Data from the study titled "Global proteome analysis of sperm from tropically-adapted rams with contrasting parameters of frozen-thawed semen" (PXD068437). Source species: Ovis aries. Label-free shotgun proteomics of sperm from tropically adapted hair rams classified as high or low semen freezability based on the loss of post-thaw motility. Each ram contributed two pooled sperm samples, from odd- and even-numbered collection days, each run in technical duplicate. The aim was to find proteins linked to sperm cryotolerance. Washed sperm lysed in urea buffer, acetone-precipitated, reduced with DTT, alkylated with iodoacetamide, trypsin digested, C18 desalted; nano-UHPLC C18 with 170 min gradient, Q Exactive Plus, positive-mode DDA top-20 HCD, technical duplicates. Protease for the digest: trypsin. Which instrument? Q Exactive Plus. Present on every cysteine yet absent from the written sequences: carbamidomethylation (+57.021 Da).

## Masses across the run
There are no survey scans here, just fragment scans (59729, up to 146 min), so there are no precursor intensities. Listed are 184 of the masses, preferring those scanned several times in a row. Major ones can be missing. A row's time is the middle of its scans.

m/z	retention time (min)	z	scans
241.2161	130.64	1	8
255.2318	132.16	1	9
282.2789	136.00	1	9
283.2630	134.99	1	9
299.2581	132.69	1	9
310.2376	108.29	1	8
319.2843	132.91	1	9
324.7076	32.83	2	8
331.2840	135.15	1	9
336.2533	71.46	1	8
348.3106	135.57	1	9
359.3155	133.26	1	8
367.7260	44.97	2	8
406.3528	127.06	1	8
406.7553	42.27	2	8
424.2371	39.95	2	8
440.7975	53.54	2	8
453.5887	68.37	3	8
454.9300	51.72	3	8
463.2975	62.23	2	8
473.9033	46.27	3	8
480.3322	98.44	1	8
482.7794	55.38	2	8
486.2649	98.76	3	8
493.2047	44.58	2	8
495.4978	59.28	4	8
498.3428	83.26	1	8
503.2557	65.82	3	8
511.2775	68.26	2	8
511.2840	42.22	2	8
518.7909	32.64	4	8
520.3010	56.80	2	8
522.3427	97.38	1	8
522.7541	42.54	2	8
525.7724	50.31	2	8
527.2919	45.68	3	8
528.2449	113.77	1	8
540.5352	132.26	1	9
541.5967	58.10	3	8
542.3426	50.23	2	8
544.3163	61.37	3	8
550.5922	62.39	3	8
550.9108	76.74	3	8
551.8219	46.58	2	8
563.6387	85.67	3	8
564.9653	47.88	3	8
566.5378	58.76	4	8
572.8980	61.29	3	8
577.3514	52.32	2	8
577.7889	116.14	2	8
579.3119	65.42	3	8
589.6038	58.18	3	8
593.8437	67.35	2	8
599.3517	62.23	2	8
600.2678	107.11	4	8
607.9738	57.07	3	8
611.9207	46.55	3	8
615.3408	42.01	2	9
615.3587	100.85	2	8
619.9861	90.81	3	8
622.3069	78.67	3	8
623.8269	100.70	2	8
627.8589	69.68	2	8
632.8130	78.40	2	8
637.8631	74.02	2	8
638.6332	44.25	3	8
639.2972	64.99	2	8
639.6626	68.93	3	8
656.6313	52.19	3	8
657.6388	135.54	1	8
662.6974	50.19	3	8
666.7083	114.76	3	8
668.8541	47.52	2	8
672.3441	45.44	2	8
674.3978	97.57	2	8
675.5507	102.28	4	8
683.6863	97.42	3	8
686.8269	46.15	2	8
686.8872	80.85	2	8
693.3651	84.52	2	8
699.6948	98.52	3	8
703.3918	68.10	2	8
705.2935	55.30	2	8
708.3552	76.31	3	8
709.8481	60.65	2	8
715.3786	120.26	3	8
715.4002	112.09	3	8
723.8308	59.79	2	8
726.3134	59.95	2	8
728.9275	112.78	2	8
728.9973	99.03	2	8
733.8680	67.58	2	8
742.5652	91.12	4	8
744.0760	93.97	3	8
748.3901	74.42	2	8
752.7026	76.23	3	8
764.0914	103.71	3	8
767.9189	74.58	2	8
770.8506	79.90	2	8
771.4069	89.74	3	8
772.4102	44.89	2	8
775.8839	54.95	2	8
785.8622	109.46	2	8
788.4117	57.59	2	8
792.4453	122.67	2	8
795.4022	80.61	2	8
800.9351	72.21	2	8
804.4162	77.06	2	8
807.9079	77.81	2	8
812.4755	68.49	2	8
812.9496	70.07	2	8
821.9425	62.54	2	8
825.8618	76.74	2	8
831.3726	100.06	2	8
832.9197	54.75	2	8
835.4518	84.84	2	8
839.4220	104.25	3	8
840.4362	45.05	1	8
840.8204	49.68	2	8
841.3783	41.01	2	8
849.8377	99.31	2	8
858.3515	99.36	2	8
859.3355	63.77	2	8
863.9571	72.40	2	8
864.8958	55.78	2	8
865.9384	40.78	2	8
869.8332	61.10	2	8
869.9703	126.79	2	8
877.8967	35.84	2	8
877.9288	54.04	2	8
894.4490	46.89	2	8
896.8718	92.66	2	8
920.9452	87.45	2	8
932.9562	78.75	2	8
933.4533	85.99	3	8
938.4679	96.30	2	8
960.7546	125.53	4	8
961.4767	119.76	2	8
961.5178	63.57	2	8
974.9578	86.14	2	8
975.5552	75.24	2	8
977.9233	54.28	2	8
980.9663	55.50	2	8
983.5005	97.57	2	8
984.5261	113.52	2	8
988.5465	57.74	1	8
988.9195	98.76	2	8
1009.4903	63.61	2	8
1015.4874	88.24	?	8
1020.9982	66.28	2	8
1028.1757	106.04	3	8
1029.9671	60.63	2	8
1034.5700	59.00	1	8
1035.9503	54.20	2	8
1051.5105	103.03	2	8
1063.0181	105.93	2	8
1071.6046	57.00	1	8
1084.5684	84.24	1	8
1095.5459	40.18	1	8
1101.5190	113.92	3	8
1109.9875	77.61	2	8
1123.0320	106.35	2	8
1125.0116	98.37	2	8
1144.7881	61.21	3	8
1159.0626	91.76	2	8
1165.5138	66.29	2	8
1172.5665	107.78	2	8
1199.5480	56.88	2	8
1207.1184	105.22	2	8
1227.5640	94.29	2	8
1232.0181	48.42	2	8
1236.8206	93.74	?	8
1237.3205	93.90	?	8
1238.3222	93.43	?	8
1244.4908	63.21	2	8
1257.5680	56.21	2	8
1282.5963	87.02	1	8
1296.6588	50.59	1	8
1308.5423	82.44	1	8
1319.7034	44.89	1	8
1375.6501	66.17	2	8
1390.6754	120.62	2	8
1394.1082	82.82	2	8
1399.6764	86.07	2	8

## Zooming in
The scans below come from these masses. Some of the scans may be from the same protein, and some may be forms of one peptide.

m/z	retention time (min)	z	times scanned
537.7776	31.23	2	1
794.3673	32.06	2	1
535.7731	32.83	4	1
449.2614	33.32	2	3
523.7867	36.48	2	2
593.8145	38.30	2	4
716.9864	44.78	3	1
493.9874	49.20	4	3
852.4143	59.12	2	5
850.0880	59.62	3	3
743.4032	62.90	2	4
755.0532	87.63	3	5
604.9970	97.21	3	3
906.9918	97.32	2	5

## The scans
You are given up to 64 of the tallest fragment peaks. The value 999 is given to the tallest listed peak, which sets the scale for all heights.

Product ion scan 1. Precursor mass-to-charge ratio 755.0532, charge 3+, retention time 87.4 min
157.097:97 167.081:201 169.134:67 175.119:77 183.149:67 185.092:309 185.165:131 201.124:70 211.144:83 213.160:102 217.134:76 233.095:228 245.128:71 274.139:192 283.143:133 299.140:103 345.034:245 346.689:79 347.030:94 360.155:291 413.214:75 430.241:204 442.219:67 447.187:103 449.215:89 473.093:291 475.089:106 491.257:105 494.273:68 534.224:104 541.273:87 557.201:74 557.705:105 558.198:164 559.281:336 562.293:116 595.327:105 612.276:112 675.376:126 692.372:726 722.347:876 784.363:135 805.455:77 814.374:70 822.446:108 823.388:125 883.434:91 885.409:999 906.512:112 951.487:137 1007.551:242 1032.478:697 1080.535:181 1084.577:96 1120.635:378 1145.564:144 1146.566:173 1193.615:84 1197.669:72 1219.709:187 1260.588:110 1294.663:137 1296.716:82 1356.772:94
Marked peaks: 175.119 [y1 +R], 595.327 [y5], 692.372 [y6 +P], 346.689 [y6^2+], 805.455 [y7 +I], 906.512 [y8 +T], 1007.551 [y9 +T], 1120.635 [y10 +L], 1219.709 [y11 +V], 1356.772 [y12 +H], 233.095 [a2]
Match: EMPSAYDLHVLTTIPGLSYR
Reliability: 90%

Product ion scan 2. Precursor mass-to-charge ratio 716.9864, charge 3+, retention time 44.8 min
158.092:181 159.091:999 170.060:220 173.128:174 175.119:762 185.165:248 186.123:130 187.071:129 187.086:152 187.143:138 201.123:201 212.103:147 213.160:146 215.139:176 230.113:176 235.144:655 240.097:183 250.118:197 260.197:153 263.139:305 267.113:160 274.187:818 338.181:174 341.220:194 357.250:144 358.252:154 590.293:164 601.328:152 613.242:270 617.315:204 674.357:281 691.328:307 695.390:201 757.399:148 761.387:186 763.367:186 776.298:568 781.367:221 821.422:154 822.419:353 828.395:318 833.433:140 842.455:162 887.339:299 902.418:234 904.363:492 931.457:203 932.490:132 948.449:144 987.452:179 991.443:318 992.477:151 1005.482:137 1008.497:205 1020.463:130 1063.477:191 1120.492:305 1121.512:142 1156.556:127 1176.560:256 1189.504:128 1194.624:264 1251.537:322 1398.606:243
Marked peaks: 175.119 [y1 +R], 274.187 [y2 +V], 590.293 [y5 +NSD], 691.328 [y6 +T], 828.395 [y7 +H], 1120.492 [y9 +EY], 1251.537 [y10 +M], 1398.606 [y11 +F], 263.139 [b2 +VY], 158.092 [y1-17], 230.113 [y4-17^2+], 235.144 [a2]
Match: VYMTQQFMEYHTNSDVR
Reliability: 99%

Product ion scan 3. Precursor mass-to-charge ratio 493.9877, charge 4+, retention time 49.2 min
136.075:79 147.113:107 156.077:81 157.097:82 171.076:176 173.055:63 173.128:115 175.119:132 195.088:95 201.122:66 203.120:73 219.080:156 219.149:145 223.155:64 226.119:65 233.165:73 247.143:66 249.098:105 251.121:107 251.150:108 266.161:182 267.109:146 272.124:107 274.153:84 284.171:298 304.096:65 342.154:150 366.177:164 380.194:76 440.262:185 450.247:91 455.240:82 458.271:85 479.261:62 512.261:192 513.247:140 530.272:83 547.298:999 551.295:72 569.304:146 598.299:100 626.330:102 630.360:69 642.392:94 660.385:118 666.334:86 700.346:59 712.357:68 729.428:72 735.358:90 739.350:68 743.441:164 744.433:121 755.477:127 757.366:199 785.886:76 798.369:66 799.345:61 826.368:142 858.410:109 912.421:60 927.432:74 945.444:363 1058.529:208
Marked peaks: 147.113 [y1 +K], 284.171 [y2 +H], 440.262 [y4 +GV], 569.304 [y5 +E], 700.346 [y6 +M], 757.366 [y7 +G], 858.410 [y8 +T], 945.444 [y9 +S], 1058.529 [y10 +L], 598.299 [y11^2+ +H], 712.357 [y13^2+ +VE], 785.886 [y14^2+ +F], 157.097 [b2 +VG], 272.124 [b3 +D], 266.161 [y2-18], 551.295 [y5-18], 739.350 [y7-18], 927.432 [y9-18], 304.096 [int GDM], 366.177 [int VEH], 380.194 [int EHL], 479.261 [int VEHL], 513.247 [int FVEH]
Match: VGDMFVEHLSTGMEGVHK
Reliability: 99%

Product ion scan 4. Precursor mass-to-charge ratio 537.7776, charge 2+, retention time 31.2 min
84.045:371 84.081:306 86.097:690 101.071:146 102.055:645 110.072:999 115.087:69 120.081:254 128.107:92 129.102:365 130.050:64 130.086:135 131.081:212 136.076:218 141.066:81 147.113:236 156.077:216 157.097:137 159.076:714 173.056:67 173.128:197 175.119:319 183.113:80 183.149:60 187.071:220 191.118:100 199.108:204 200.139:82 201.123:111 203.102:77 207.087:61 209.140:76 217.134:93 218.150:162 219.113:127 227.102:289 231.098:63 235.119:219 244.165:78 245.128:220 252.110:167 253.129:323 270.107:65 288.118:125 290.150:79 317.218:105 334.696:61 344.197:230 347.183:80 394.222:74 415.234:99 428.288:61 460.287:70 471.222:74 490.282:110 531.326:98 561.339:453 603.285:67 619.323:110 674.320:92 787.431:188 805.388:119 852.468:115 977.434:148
Marked peaks: 147.113 [y1 +K], 218.150 [y2 +A], 317.218 [y3 +V], 561.339 [y5 +PF], 787.431 [y7 +PE], 394.222 [y7^2+], 159.076 [b2 +TG], 288.118 [b3 +E], 129.102 [y1-18], 130.086 [y1-17], 200.139 [y2-18], 201.123 [y2-17], 141.066 [b2-18], 270.107 [b3-18], 131.081 [a2], 344.197 [int PFV], 415.234 [int PFVA], 471.222 [int PEPF], 84.045 [imm(E-18)], 84.081 [imm(K-17)], 102.055 [imm(E)], 120.081 [imm(F)]
Match: TGEPEPFVAK
Reliability: 99%
Looks chimeric with: VGDGEEAMLR/2 at m/z 538.76, with 157.097 [b2], 175.119 [y1], 490.282 [y4], 619.323 [y5], 805.388 [y7], 977.434 [y9]

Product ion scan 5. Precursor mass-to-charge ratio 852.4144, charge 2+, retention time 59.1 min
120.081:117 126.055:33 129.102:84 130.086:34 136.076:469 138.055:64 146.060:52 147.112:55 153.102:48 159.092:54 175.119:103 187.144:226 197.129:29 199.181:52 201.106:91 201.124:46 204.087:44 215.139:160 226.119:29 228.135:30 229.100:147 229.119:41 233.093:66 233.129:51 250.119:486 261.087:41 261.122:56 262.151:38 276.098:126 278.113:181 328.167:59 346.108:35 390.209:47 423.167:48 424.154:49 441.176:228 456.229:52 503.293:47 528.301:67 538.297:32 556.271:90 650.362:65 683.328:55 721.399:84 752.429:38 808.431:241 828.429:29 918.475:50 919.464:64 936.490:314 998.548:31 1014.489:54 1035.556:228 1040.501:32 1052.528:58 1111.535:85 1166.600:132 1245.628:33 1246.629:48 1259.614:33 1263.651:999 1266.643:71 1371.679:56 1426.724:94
Marked peaks: 175.119 [y1 +R], 262.151 [y2 +S], 390.209 [y3 +Q], 503.293 [y4 +I], 650.362 [y5 +F], 721.399 [y6 +A], 808.431 [y7 +S], 936.490 [y8 +Q], 1035.556 [y9 +V], 1166.600 [y10 +M], 1263.651 [y11 +P], 1426.724 [y12 +Y], 278.113 [b2 +NY], 441.176 [b3 +Y], 918.475 [y8-18], 919.464 [y8-17], 1246.629 [y11-17], 261.087 [b2-17], 423.167 [b3-18], 424.154 [b3-17], 250.119 [a2], 201.106 [int PM-28], 228.135 [int VQ], 229.100 [int PM], 233.129 [int YP-28], 261.122 [int YP], 328.167 [int PMV], 456.229 [int PMVQ], 120.081 [imm(F)], 136.076 [imm(Y)]
Match: NYYPMVQSAFIQSR
Reliability: 99%

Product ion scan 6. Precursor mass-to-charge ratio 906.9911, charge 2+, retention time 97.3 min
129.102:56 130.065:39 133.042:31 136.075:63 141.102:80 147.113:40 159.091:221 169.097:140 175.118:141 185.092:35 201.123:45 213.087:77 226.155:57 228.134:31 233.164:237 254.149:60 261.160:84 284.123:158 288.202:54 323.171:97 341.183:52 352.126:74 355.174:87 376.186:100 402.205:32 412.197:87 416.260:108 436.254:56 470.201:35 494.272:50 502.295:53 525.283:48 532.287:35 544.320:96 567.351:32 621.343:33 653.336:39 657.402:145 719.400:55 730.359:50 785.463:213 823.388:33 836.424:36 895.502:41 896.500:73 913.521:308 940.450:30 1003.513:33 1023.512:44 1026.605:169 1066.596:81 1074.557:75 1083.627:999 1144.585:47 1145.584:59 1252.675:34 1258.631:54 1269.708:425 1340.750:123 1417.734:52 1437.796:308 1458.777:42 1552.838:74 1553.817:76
Marked peaks: 175.118 [y1 +R], 288.202 [y2 +L], 416.260 [y3 +Q], 544.320 [y4 +Q], 657.402 [y5 +L], 785.463 [y6 +Q], 913.521 [y7 +Q], 1026.605 [y8 +L], 1083.627 [y9 +G], 1269.708 [y10 +W], 1340.750 [y11 +A], 1437.796 [y12 +P], 719.400 [y12^2+], 1552.838 [y13 +D], 261.160 [b2 +FL], 376.186 [b3 +D], 730.359 [b6 +PAW], 896.500 [y7-17], 1066.596 [y9-17], 1252.675 [y10-17], 233.164 [a2], 141.102 [int PA-28], 169.097 [int PA], 185.092 [int DP-28], 213.087 [int DP], 284.123 [int DPA], 355.174 [int PAW], 412.197 [int PAWG], 470.201 [int DPAW], 525.283 [int PAWGL], 653.336 [int PAWGLQ], 159.091 [imm(W)]
Match: FLDPAWGLQQLQQLR
Reliability: 99%

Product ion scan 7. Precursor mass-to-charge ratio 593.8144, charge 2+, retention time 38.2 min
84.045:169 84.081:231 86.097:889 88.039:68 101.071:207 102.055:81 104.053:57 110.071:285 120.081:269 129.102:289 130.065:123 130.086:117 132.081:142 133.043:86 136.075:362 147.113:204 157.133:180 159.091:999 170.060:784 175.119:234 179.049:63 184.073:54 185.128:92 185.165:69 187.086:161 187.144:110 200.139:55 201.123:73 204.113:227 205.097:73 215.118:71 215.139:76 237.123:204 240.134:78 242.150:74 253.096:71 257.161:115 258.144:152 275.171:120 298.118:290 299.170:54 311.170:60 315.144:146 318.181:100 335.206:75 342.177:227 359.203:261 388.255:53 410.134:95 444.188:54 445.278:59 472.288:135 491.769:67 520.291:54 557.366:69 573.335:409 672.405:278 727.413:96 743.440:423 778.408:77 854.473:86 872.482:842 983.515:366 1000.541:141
Marked peaks: 175.119 [y1 +R], 359.203 [y3 +PS], 472.288 [y4 +L], 573.335 [y5 +T], 672.405 [y6 +V], 743.440 [y7 +A], 872.482 [y8 +E], 1000.541 [y9 +Q], 315.144 [b2 +WQ], 444.188 [b3 +E], 342.177 [y3-17], 854.473 [y8-18], 983.515 [y9-17], 491.769 [y9-18^2+], 298.118 [b2-17], 187.144 [int TL-28], 201.123 [int VT], 215.139 [int TL], 84.045 [imm(E-18)], 86.097 [imm(L/I)], 101.071 [imm(Q)], 102.055 [imm(E)], 159.091 [imm(W)]
Match: WQEAVTLPSR
Reliability: 99%

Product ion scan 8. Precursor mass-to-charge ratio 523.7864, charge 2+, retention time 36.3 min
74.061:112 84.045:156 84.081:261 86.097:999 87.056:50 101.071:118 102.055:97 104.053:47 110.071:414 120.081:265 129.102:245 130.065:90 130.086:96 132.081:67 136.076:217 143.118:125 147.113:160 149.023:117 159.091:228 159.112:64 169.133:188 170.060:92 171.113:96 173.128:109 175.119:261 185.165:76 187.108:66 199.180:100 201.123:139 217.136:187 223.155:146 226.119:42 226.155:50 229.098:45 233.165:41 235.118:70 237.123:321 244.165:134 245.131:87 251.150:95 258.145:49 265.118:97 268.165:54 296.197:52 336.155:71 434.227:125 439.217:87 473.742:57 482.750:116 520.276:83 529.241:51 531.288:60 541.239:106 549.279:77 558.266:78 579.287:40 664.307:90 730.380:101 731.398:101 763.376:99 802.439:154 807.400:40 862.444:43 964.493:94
Marked peaks: 175.119 [y1 +R], 531.288 [y4 +IQD], 731.398 [y6 +SI], 802.439 [y7 +A], 245.131 [b2 +LM], 217.136 [a2], 84.045 [imm(Q-17)], 86.097 [imm(L/I)], 101.071 [imm(Q)], 104.053 [imm(M)]
Match: LMASIIQDR
Reliability: 98%

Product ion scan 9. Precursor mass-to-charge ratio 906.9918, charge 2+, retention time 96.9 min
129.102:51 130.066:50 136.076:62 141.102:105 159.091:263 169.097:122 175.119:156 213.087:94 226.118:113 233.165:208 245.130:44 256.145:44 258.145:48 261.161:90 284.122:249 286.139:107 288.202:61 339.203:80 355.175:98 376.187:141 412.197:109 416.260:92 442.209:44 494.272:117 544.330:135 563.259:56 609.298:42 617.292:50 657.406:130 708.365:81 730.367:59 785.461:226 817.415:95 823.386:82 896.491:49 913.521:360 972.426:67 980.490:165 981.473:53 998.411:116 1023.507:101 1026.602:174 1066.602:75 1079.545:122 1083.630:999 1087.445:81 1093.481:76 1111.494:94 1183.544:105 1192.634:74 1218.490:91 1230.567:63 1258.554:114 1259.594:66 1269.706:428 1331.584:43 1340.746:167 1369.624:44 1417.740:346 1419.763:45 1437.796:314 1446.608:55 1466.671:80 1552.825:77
The same precursor as scan 6 and at about the same time. Shared peaks include that scan's y6, y7, y8, y9, y10, y11, y12 and y13.
Marked peaks: 175.119 [y1 +R], 288.202 [y2 +L], 416.260 [y3 +Q], 657.406 [y5 +LQ], 785.461 [y6 +Q], 913.521 [y7 +Q], 1026.602 [y8 +L], 1083.630 [y9 +G], 1269.706 [y10 +W], 1340.746 [y11 +A], 1437.796 [y12 +P], 1552.825 [y13 +D], 261.161 [b2 +FL], 376.187 [b3 +D], 896.491 [y7-17], 1066.602 [y9-17], 233.165 [a2], 141.102 [int PA-28], 169.097 [int PA], 213.087 [int DP], 284.122 [int DPA], 355.175 [int PAW], 412.197 [int PAWG], 159.091 [imm(W)]
Match: FLDPAWGLQQLQQLR
Reliability: 99%

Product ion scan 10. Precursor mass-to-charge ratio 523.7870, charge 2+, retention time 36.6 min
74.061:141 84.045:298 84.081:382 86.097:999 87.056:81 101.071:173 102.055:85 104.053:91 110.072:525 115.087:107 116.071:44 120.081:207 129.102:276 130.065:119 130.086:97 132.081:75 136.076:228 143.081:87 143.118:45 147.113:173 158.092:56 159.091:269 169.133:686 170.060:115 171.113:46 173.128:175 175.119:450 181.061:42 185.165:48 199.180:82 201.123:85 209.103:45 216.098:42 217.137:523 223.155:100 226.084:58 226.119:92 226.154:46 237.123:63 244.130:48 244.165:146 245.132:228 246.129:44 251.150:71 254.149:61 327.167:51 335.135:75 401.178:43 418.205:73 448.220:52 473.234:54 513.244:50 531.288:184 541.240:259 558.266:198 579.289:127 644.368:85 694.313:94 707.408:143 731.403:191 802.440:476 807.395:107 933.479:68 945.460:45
The same precursor as scan 8 and at about the same time. Shared peaks include that scan's b2, y1, y4, y6 and y7.
Marked peaks: 175.119 [y1 +R], 418.205 [y3 +QD], 531.288 [y4 +I], 644.368 [y5 +I], 731.403 [y6 +S], 802.440 [y7 +A], 933.479 [y8 +M], 245.132 [b2 +LM], 158.092 [y1-17], 401.178 [y3-17], 217.137 [a2], 84.045 [imm(Q-17)], 86.097 [imm(L/I)], 101.071 [imm(Q)], 104.053 [imm(M)]
Match: LMASIIQDR
Reliability: 99%

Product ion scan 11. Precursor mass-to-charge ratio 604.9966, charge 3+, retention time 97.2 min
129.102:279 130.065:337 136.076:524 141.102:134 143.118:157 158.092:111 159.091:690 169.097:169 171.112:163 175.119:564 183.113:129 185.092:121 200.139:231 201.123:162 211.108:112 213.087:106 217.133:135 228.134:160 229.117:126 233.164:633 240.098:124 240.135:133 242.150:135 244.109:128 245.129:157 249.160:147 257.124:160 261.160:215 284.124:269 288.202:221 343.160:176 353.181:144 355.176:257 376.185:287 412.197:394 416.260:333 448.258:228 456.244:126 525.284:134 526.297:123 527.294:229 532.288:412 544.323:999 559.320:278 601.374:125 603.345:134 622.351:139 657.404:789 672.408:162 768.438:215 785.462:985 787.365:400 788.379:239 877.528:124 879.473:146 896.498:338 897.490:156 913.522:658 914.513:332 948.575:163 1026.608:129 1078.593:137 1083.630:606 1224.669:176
The same neutral mass as scan 6, at another charge and at about the same time. Shared peaks include scan 6's y2, y3, y4, y5, y6, y7, y8 and y9.
Marked peaks: 175.119 [y1 +R], 288.202 [y2 +L], 416.260 [y3 +Q], 544.323 [y4 +Q], 657.404 [y5 +L], 785.462 [y6 +Q], 913.522 [y7 +Q], 1026.608 [y8 +L], 1083.630 [y9 +G], 261.160 [b2 +FL], 376.185 [b3 +D], 787.365 [b7], 158.092 [y1-17], 527.294 [y4-17], 768.438 [y6-17], 896.498 [y7-17], 233.164 [a2], 141.102 [int PA-28], 143.118 [int GL-28], 169.097 [int PA], 171.112 [int GL], 185.092 [int DP-28], 201.123 [int LD-28], 213.087 [int DP], 229.117 [int LD], 242.150 [int LQ], 244.109 [int WG], 257.124 [int QQ], 284.124 [int DPA], 355.176 [int PAW], 412.197 [int PAWG], 525.284 [int PAWGL], 159.091 [imm(W)]
Match: FLDPAWGLQQLQQLR
Reliability: 99%

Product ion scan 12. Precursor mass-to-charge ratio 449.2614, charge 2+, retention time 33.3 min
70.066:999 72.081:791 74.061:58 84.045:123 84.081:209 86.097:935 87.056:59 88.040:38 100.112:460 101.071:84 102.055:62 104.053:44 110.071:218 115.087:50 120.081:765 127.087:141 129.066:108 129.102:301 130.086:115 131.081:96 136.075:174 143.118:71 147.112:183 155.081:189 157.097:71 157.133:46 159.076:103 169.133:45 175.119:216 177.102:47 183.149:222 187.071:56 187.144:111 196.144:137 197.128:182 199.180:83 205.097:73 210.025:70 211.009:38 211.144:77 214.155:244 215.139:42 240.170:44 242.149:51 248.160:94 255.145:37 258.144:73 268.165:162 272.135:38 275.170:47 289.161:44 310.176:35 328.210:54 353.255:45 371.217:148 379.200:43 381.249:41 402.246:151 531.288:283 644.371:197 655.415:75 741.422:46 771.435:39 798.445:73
Marked peaks: 175.119 [y1 +R], 289.161 [y2 +N], 402.246 [y3 +L], 531.288 [y4 +E], 644.371 [y5 +L], 741.422 [y6 +P], 371.217 [y6^2+], 798.445 [y7 +G], 157.097 [b2 +VG], 272.135 [y2-17], 129.102 [a2], 127.087 [int GP-28], 155.081 [int GP], 183.149 [int PL-28], 211.144 [int PL], 268.165 [int GPL], 70.066 [imm(P)], 72.081 [imm(V)], 84.045 [imm(E-18)], 86.097 [imm(L/I)], 87.056 [imm(N)], 102.055 [imm(E)]
Match: VGPLELNR
Reliability: 99%

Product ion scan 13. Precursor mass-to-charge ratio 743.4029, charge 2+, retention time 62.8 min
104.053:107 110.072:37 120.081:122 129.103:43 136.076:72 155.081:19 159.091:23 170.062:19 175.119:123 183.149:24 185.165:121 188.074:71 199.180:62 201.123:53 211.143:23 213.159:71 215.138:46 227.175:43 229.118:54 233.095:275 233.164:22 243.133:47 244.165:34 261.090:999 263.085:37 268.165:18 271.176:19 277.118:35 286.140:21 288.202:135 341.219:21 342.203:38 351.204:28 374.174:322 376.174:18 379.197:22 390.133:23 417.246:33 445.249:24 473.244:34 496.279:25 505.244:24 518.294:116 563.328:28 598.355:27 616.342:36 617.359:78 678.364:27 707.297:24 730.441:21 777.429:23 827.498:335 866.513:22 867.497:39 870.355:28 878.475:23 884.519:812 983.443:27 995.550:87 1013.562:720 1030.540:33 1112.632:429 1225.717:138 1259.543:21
Marked peaks: 175.119 [y1 +R], 288.202 [y2 +I], 417.246 [y3 +E], 518.294 [y4 +T], 617.359 [y5 +V], 730.441 [y6 +L], 827.498 [y7 +P], 884.519 [y8 +G], 1013.562 [y9 +E], 1112.632 [y10 +V], 1225.717 [y11 +I], 261.090 [b2 +ME], 374.174 [b3 +I], 473.244 [b4 +V], 271.176 [y2-17], 866.513 [y8-18], 867.497 [y8-17], 995.550 [y9-18], 233.095 [a2], 445.249 [a4], 155.081 [int GP], 183.149 [int PL-28], 185.165 [int IV-28], 201.123 [int VT], 211.143 [int PL], 213.159 [int IV], 215.138 [int EI-28], 229.118 [int VE], 243.133 [int EI], 268.165 [int GPL], 286.140 [int VEG], 342.203 [int EIV], 104.053 [imm(M)]
Match: MEIVEGPLVTEIR
Reliability: 99%

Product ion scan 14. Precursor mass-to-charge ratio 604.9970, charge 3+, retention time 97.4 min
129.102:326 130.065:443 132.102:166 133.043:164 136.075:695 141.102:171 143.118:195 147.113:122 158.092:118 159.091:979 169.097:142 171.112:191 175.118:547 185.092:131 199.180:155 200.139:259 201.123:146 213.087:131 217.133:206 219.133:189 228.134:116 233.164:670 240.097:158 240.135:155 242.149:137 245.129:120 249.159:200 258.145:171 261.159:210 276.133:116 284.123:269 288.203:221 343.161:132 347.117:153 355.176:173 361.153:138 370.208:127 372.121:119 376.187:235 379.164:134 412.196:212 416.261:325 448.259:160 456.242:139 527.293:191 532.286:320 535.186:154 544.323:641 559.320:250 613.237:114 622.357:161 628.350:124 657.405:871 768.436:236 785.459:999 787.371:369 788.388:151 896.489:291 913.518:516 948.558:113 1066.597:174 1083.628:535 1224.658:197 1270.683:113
Same neutral mass as scan 9, at another charge and at about the same time. Recurring here: scan 9's b3, y1, y2, y3, y5, y6, y7 and y9.
Marked peaks: 175.118 [y1 +R], 288.203 [y2 +L], 416.261 [y3 +Q], 544.323 [y4 +Q], 657.405 [y5 +L], 785.459 [y6 +Q], 913.518 [y7 +Q], 1083.628 [y9 +GL], 261.159 [b2 +FL], 376.187 [b3 +D], 787.371 [b7], 158.092 [y1-17], 527.293 [y4-17], 768.436 [y6-17], 896.489 [y7-17], 1066.597 [y9-17], 233.164 [a2], 141.102 [int PA-28], 143.118 [int GL-28], 169.097 [int PA], 171.112 [int GL], 185.092 [int DP-28], 213.087 [int DP], 242.149 [int LQ], 284.123 [int DPA], 355.176 [int PAW], 370.208 [int LQQ], 412.196 [int PAWG], 159.091 [imm(W)]
Match: FLDPAWGLQQLQQLR
Reliability: 99%

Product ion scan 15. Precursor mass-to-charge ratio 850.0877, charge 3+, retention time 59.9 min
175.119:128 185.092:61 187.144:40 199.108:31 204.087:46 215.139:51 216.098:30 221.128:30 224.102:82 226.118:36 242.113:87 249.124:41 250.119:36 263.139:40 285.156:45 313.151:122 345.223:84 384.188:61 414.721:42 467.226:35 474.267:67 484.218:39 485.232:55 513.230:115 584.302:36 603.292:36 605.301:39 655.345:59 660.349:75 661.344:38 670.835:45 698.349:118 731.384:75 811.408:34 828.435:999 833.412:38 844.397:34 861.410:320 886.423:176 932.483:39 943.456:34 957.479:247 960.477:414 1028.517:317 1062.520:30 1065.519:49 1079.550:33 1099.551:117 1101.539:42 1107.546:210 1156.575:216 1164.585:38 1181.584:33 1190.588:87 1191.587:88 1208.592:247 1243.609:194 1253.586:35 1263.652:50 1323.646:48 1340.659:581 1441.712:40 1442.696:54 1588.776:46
Marked peaks: 175.119 [y1 +R], 345.223 [y3 +AV], 474.267 [y4 +E], 660.349 [y5 +W], 731.384 [y6 +A], 828.435 [y7 +P], 414.721 [y7^2+], 957.479 [y8 +E], 1028.517 [y9 +A], 1099.551 [y10 +A], 1156.575 [y11 +G], 1243.609 [y12 +S], 1340.659 [y13 +P], 670.835 [y13^2+], 1441.712 [y14 +T], 1588.776 [y15 +F], 584.302 [b6], 698.349 [b7 +N], 861.410 [b8 +Y], 960.477 [b9 +V], 1107.546 [b10 +F], 1208.592 [b11 +T], 811.408 [y7-17], 1323.646 [y13-17], 943.456 [b9-17], 1190.588 [b11-18], 833.412 [a8], 932.483 [a9], 1079.550 [a10], 185.092 [int PS], 199.108 [int TP], 216.098 [int SGA], 221.128 [int FT-28], 224.102 [int PSG-18], 242.113 [int PSG], 249.124 [int FT], 263.139 [int YV], 313.151 [int PSGA], 384.188 [int PSGAA], 484.218 [int EPAW], 513.230 [int PVSDN], 1191.587 [b11-18 iso1]
Match: KGPVSDNYVFTPSGAAEPAWEAVR
Reliability: 99%

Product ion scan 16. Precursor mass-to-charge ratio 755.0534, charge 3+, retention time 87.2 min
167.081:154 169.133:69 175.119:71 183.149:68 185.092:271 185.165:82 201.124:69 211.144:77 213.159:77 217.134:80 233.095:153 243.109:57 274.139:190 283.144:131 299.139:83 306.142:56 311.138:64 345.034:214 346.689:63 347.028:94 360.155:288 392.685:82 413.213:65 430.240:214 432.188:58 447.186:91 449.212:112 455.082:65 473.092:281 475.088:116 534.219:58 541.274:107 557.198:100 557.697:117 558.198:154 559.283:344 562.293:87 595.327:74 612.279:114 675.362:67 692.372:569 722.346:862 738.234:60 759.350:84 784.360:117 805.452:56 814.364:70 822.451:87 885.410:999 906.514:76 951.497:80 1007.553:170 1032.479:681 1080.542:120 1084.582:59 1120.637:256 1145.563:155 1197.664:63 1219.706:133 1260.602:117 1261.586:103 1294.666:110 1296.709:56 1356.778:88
Same precursor as scan 1 and at about the same time. Recurring here: scan 1's y6, y6^2+, y7, y8, y9, y10, y11 and y12.
Marked peaks: 175.119 [y1 +R], 595.327 [y5], 692.372 [y6 +P], 346.689 [y6^2+], 805.452 [y7 +I], 906.514 [y8 +T], 1007.553 [y9 +T], 1120.637 [y10 +L], 1219.706 [y11 +V], 1356.778 [y12 +H], 233.095 [a2]
Match: EMPSAYDLHVLTTIPGLSYR
Reliability: 90%

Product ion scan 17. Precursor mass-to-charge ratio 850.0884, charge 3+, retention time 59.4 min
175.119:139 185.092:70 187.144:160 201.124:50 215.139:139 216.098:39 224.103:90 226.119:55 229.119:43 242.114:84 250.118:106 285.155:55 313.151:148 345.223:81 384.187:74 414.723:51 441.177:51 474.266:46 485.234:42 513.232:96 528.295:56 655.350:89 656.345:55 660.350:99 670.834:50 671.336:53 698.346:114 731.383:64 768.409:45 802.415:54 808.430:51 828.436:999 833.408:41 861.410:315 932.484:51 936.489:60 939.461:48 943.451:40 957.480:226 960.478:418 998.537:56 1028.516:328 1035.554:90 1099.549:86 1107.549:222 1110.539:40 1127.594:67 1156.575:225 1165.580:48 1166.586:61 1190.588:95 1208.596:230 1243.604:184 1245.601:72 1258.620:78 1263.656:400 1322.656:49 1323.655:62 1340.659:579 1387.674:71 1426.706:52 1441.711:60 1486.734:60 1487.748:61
Same precursor as scan 15 and at about the same time. Shared peaks include scan 15's y8, y9, y10, y11, y12, y13, y13^2+ and y14.
Marked peaks: 175.119 [y1 +R], 345.223 [y3 +AV], 474.266 [y4 +E], 660.350 [y5 +W], 731.383 [y6 +A], 828.436 [y7 +P], 414.723 [y7^2+], 957.480 [y8 +E], 1028.516 [y9 +A], 1099.549 [y10 +A], 1156.575 [y11 +G], 1243.604 [y12 +S], 1340.659 [y13 +P], 670.834 [y13^2+], 1441.711 [y14 +T], 698.346 [b7], 861.410 [b8 +Y], 960.478 [b9 +V], 1107.549 [b10 +F], 1208.596 [b11 +T], 939.461 [y8-18], 1322.656 [y13-18], 943.451 [b9-17], 1190.588 [b11-18], 932.484 [a9], 185.092 [int PS], 216.098 [int SGA], 224.103 [int PSG-18], 242.114 [int PSG], 313.151 [int PSGA], 384.187 [int PSGAA], 513.232 [int PVSDN], 671.336 [y13^2+ iso1], 1323.655 [y13-18 iso1]
Match: KGPVSDNYVFTPSGAAEPAWEAVR
Reliability: 99%

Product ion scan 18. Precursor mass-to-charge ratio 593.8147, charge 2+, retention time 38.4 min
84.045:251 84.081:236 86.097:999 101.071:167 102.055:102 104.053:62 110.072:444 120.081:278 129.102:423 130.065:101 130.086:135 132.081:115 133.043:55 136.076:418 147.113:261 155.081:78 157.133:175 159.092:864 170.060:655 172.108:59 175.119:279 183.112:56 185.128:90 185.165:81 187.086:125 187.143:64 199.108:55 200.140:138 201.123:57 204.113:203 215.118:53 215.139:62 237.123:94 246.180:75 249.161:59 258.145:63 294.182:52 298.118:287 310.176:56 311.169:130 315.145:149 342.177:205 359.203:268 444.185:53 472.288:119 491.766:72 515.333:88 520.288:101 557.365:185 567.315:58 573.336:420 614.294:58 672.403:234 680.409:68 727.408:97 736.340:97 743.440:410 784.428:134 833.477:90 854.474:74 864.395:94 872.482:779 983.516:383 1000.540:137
Same precursor as scan 7 and at about the same time. Recurring here: that scan's y1, y3, y4, y5, y6, y7, y8 and y9.
Marked peaks: 175.119 [y1 +R], 359.203 [y3 +PS], 472.288 [y4 +L], 573.336 [y5 +T], 672.403 [y6 +V], 743.440 [y7 +A], 872.482 [y8 +E], 1000.540 [y9 +Q], 315.145 [b2 +WQ], 444.185 [b3 +E], 614.294 [b5 +AV], 342.177 [y3-17], 854.474 [y8-18], 983.516 [y9-17], 491.766 [y9-18^2+], 298.118 [b2-17], 183.112 [int VT-18], 187.143 [int TL-28], 201.123 [int VT], 215.139 [int TL], 84.045 [imm(E-18)], 86.097 [imm(L/I)], 101.071 [imm(Q)], 102.055 [imm(E)], 159.092 [imm(W)]
Match: WQEAVTLPSR
Reliability: 99%

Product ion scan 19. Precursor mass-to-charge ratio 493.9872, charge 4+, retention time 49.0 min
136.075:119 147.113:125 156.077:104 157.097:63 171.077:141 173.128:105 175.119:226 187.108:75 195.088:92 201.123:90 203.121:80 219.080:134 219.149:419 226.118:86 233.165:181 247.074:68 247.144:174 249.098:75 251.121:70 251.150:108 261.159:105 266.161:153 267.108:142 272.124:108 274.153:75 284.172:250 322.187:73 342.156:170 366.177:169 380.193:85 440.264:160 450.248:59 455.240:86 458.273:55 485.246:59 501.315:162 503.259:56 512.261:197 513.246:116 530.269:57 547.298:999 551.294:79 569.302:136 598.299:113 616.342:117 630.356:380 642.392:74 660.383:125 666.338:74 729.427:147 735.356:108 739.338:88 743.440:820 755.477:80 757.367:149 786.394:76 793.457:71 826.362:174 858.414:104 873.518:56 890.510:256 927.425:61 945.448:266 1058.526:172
The same precursor as scan 3 and at about the same time. Shared peaks include that scan's y2, y4, y5, y7, y8, y9, y10 and y11^2+.
Marked peaks: 147.113 [y1 +K], 284.172 [y2 +H], 440.264 [y4 +GV], 569.302 [y5 +E], 757.367 [y7 +GM], 858.414 [y8 +T], 945.448 [y9 +S], 1058.526 [y10 +L], 598.299 [y11^2+ +H], 157.097 [b2 +VG], 272.124 [b3 +D], 266.161 [y2-18], 551.294 [y5-18]
Match: VGDMFVEHLSTGMEGVHK
Reliability: 99%

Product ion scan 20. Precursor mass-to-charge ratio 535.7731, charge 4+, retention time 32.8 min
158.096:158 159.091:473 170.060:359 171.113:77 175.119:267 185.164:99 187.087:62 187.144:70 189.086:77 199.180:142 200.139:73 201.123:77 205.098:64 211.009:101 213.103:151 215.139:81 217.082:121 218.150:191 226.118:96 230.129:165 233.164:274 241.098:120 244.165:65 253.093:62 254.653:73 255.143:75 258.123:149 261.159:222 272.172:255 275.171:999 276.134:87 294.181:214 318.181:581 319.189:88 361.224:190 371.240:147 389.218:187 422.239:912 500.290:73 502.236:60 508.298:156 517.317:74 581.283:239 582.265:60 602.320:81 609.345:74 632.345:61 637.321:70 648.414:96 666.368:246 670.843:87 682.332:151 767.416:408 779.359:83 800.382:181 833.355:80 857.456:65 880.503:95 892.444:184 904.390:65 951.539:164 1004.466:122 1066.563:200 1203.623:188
Marked peaks: 175.119 [y1 +R], 272.172 [y2 +P], 371.240 [y3 +V], 508.298 [y4 +H], 254.653 [y4^2+], 609.345 [y5 +T], 666.368 [y6 +G], 767.416 [y7 +T], 880.503 [y8 +I], 951.539 [y9 +A], 1066.563 [y10 +D], 1203.623 [y11 +H], 602.320 [y11^2+], 670.843 [y12^2+ +H], 892.444 [y16^2+], 258.123 [b2 +WA], 255.143 [y2-17], 230.129 [a2], 159.091 [imm(W)]
Match: WAVSEVQHHDAITGTHVPR
Reliability: 99%

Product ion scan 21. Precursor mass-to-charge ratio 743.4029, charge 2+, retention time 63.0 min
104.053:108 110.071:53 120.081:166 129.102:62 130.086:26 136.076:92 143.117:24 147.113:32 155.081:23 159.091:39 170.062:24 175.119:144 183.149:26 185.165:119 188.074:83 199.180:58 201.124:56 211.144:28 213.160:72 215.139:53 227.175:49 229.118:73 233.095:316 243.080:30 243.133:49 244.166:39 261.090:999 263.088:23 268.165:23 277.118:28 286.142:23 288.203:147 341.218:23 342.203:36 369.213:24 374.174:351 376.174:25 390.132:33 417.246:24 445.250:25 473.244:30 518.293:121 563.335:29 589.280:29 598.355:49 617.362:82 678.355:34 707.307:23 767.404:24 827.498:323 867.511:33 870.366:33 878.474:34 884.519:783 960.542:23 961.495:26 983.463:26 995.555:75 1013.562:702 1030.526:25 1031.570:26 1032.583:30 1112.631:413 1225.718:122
The same precursor as scan 13 and at about the same time. Shared peaks include that scan's y3, y4, y5, y7, y8, y9, y10 and y11.
Marked peaks: 175.119 [y1 +R], 288.203 [y2 +I], 417.246 [y3 +E], 518.293 [y4 +T], 617.362 [y5 +V], 827.498 [y7 +PL], 884.519 [y8 +G], 1013.562 [y9 +E], 1112.631 [y10 +V], 1225.718 [y11 +I], 261.090 [b2 +ME], 374.174 [b3 +I], 473.244 [b4 +V], 995.555 [y9-18], 243.080 [b2-18], 233.095 [a2], 445.250 [a4], 155.081 [int GP], 183.149 [int PL-28], 185.165 [int IV-28], 201.124 [int VT], 211.144 [int PL], 213.160 [int IV], 215.139 [int EI-28], 229.118 [int VE], 243.133 [int EI], 268.165 [int GPL], 286.142 [int VEG], 342.203 [int EIV], 104.053 [imm(M)]
Match: MEIVEGPLVTEIR
Reliability: 99%

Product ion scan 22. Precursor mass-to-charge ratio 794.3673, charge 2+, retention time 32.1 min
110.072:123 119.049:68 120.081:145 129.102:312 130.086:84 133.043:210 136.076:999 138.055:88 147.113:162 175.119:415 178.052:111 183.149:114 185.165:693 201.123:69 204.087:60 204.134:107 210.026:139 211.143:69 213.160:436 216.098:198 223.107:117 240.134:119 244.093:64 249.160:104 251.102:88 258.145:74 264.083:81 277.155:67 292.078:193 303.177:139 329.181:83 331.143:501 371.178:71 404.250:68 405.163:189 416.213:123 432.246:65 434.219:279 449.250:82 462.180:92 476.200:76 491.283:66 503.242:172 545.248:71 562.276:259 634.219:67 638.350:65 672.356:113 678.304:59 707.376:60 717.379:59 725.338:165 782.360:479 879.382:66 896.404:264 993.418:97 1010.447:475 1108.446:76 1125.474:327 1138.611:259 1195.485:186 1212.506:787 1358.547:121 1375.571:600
Marked peaks: 175.119 [y1 +R], 303.177 [y2 +Q], 434.219 [y3 +M], 562.276 [y4 +Q], 725.338 [y5 +Y], 782.360 [y6 +G], 896.404 [y7 +N], 1010.447 [y8 +N], 1125.474 [y9 +D], 1212.506 [y10 +S], 1375.571 [y11 +Y], 213.160 [b2 +VL], 545.248 [y4-17], 879.382 [y7-17], 993.418 [y8-17], 1108.446 [y9-17], 1195.485 [y10-17], 1358.547 [y11-17], 185.165 [a2], 223.107 [int YS-28], 249.160 [int LY-28], 251.102 [int YS], 277.155 [int LY], 136.076 [imm(Y)]
Match: VLYSDNNGYQMQR
Reliability: 99%

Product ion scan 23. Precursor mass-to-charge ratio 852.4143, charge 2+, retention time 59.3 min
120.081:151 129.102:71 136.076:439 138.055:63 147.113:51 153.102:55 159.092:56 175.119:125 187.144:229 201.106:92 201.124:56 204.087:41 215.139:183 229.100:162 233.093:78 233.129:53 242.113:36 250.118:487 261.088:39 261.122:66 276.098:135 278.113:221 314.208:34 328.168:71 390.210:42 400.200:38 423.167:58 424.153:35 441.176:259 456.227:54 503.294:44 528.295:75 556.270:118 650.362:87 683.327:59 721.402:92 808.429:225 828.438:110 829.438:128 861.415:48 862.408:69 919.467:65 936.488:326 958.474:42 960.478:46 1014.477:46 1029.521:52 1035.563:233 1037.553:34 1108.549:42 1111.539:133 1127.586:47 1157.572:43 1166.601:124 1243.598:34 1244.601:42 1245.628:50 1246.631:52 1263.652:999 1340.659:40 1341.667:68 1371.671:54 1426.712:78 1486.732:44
Same precursor as scan 5 and at about the same time. The peaks in common include that scan's y5, y6, y7, y8, y9, y10, y11 and y12.
Marked peaks: 175.119 [y1 +R], 390.210 [y3 +QS], 503.294 [y4 +I], 650.362 [y5 +F], 721.402 [y6 +A], 808.429 [y7 +S], 936.488 [y8 +Q], 1035.563 [y9 +V], 1166.601 [y10 +M], 1263.652 [y11 +P], 1426.712 [y12 +Y], 278.113 [b2 +NY], 441.176 [b3 +Y], 919.467 [y8-17], 1245.628 [y11-18], 1246.631 [y11-17], 261.088 [b2-17], 423.167 [b3-18], 424.153 [b3-17], 250.118 [a2], 201.106 [int PM-28], 229.100 [int PM], 233.129 [int YP-28], 261.122 [int YP], 328.168 [int PMV], 456.227 [int PMVQ], 120.081 [imm(F)], 136.076 [imm(Y)]
Match: NYYPMVQSAFIQSR
Reliability: 99%

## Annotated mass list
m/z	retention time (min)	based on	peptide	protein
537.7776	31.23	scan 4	TGEPEPFVAK	Alpha-mannosidase (A0A836A4Y7)
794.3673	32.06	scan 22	VLYSDNNGYQMQR	Alpha-mannosidase (A0A836A4Y7)
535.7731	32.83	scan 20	WAVSEVQHHDAITGTHVPR	Alpha-mannosidase (A0A836A4Y7)
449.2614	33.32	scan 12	VGPLELNR	Alpha-mannosidase (A0A836A4Y7)
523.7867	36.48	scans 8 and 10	LMASIIQDR	Alpha-mannosidase (A0A836A4Y7)
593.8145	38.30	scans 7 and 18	WQEAVTLPSR	Alpha-mannosidase (A0A836A4Y7)
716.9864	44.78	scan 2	VYMTQQFMEYHTNSDVR	Alpha-mannosidase (A0A836A4Y7)
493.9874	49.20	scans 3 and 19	VGDMFVEHLSTGMEGVHK	Alpha-mannosidase (A0A836A4Y7)
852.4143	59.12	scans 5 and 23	NYYPMVQSAFIQSR	Alpha-mannosidase (A0A836A4Y7)
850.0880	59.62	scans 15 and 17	KGPVSDNYVFTPSGAAEPAWEAVR	Alpha-mannosidase (A0A836A4Y7)
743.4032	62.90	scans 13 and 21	MEIVEGPLVTEIR	Alpha-mannosidase (A0A836A4Y7)
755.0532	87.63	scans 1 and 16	EMPSAYDLHVLTTIPGLSYR	Alpha-mannosidase (A0A836A4Y7)
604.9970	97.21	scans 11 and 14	FLDPAWGLQQLQQLR	Alpha-mannosidase (A0A836A4Y7)
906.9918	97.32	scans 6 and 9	FLDPAWGLQQLQQLR	Alpha-mannosidase (A0A836A4Y7)

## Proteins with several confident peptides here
- Scans 1, 2, 3, 4, 5, 6, 7, 8, 9, 10, 11, 12, 13, 14, 15, 16, 17, 18, 19, 20, 21, 22 and 23: 13 peptides of Alpha-mannosidase (JEQ12_017642, A0A836A4Y7). These scans cover residues 352-412, 468-487, 501-510, 560-613, 655-662, 677-689, 703-716 and 814-823 of its 951 residues.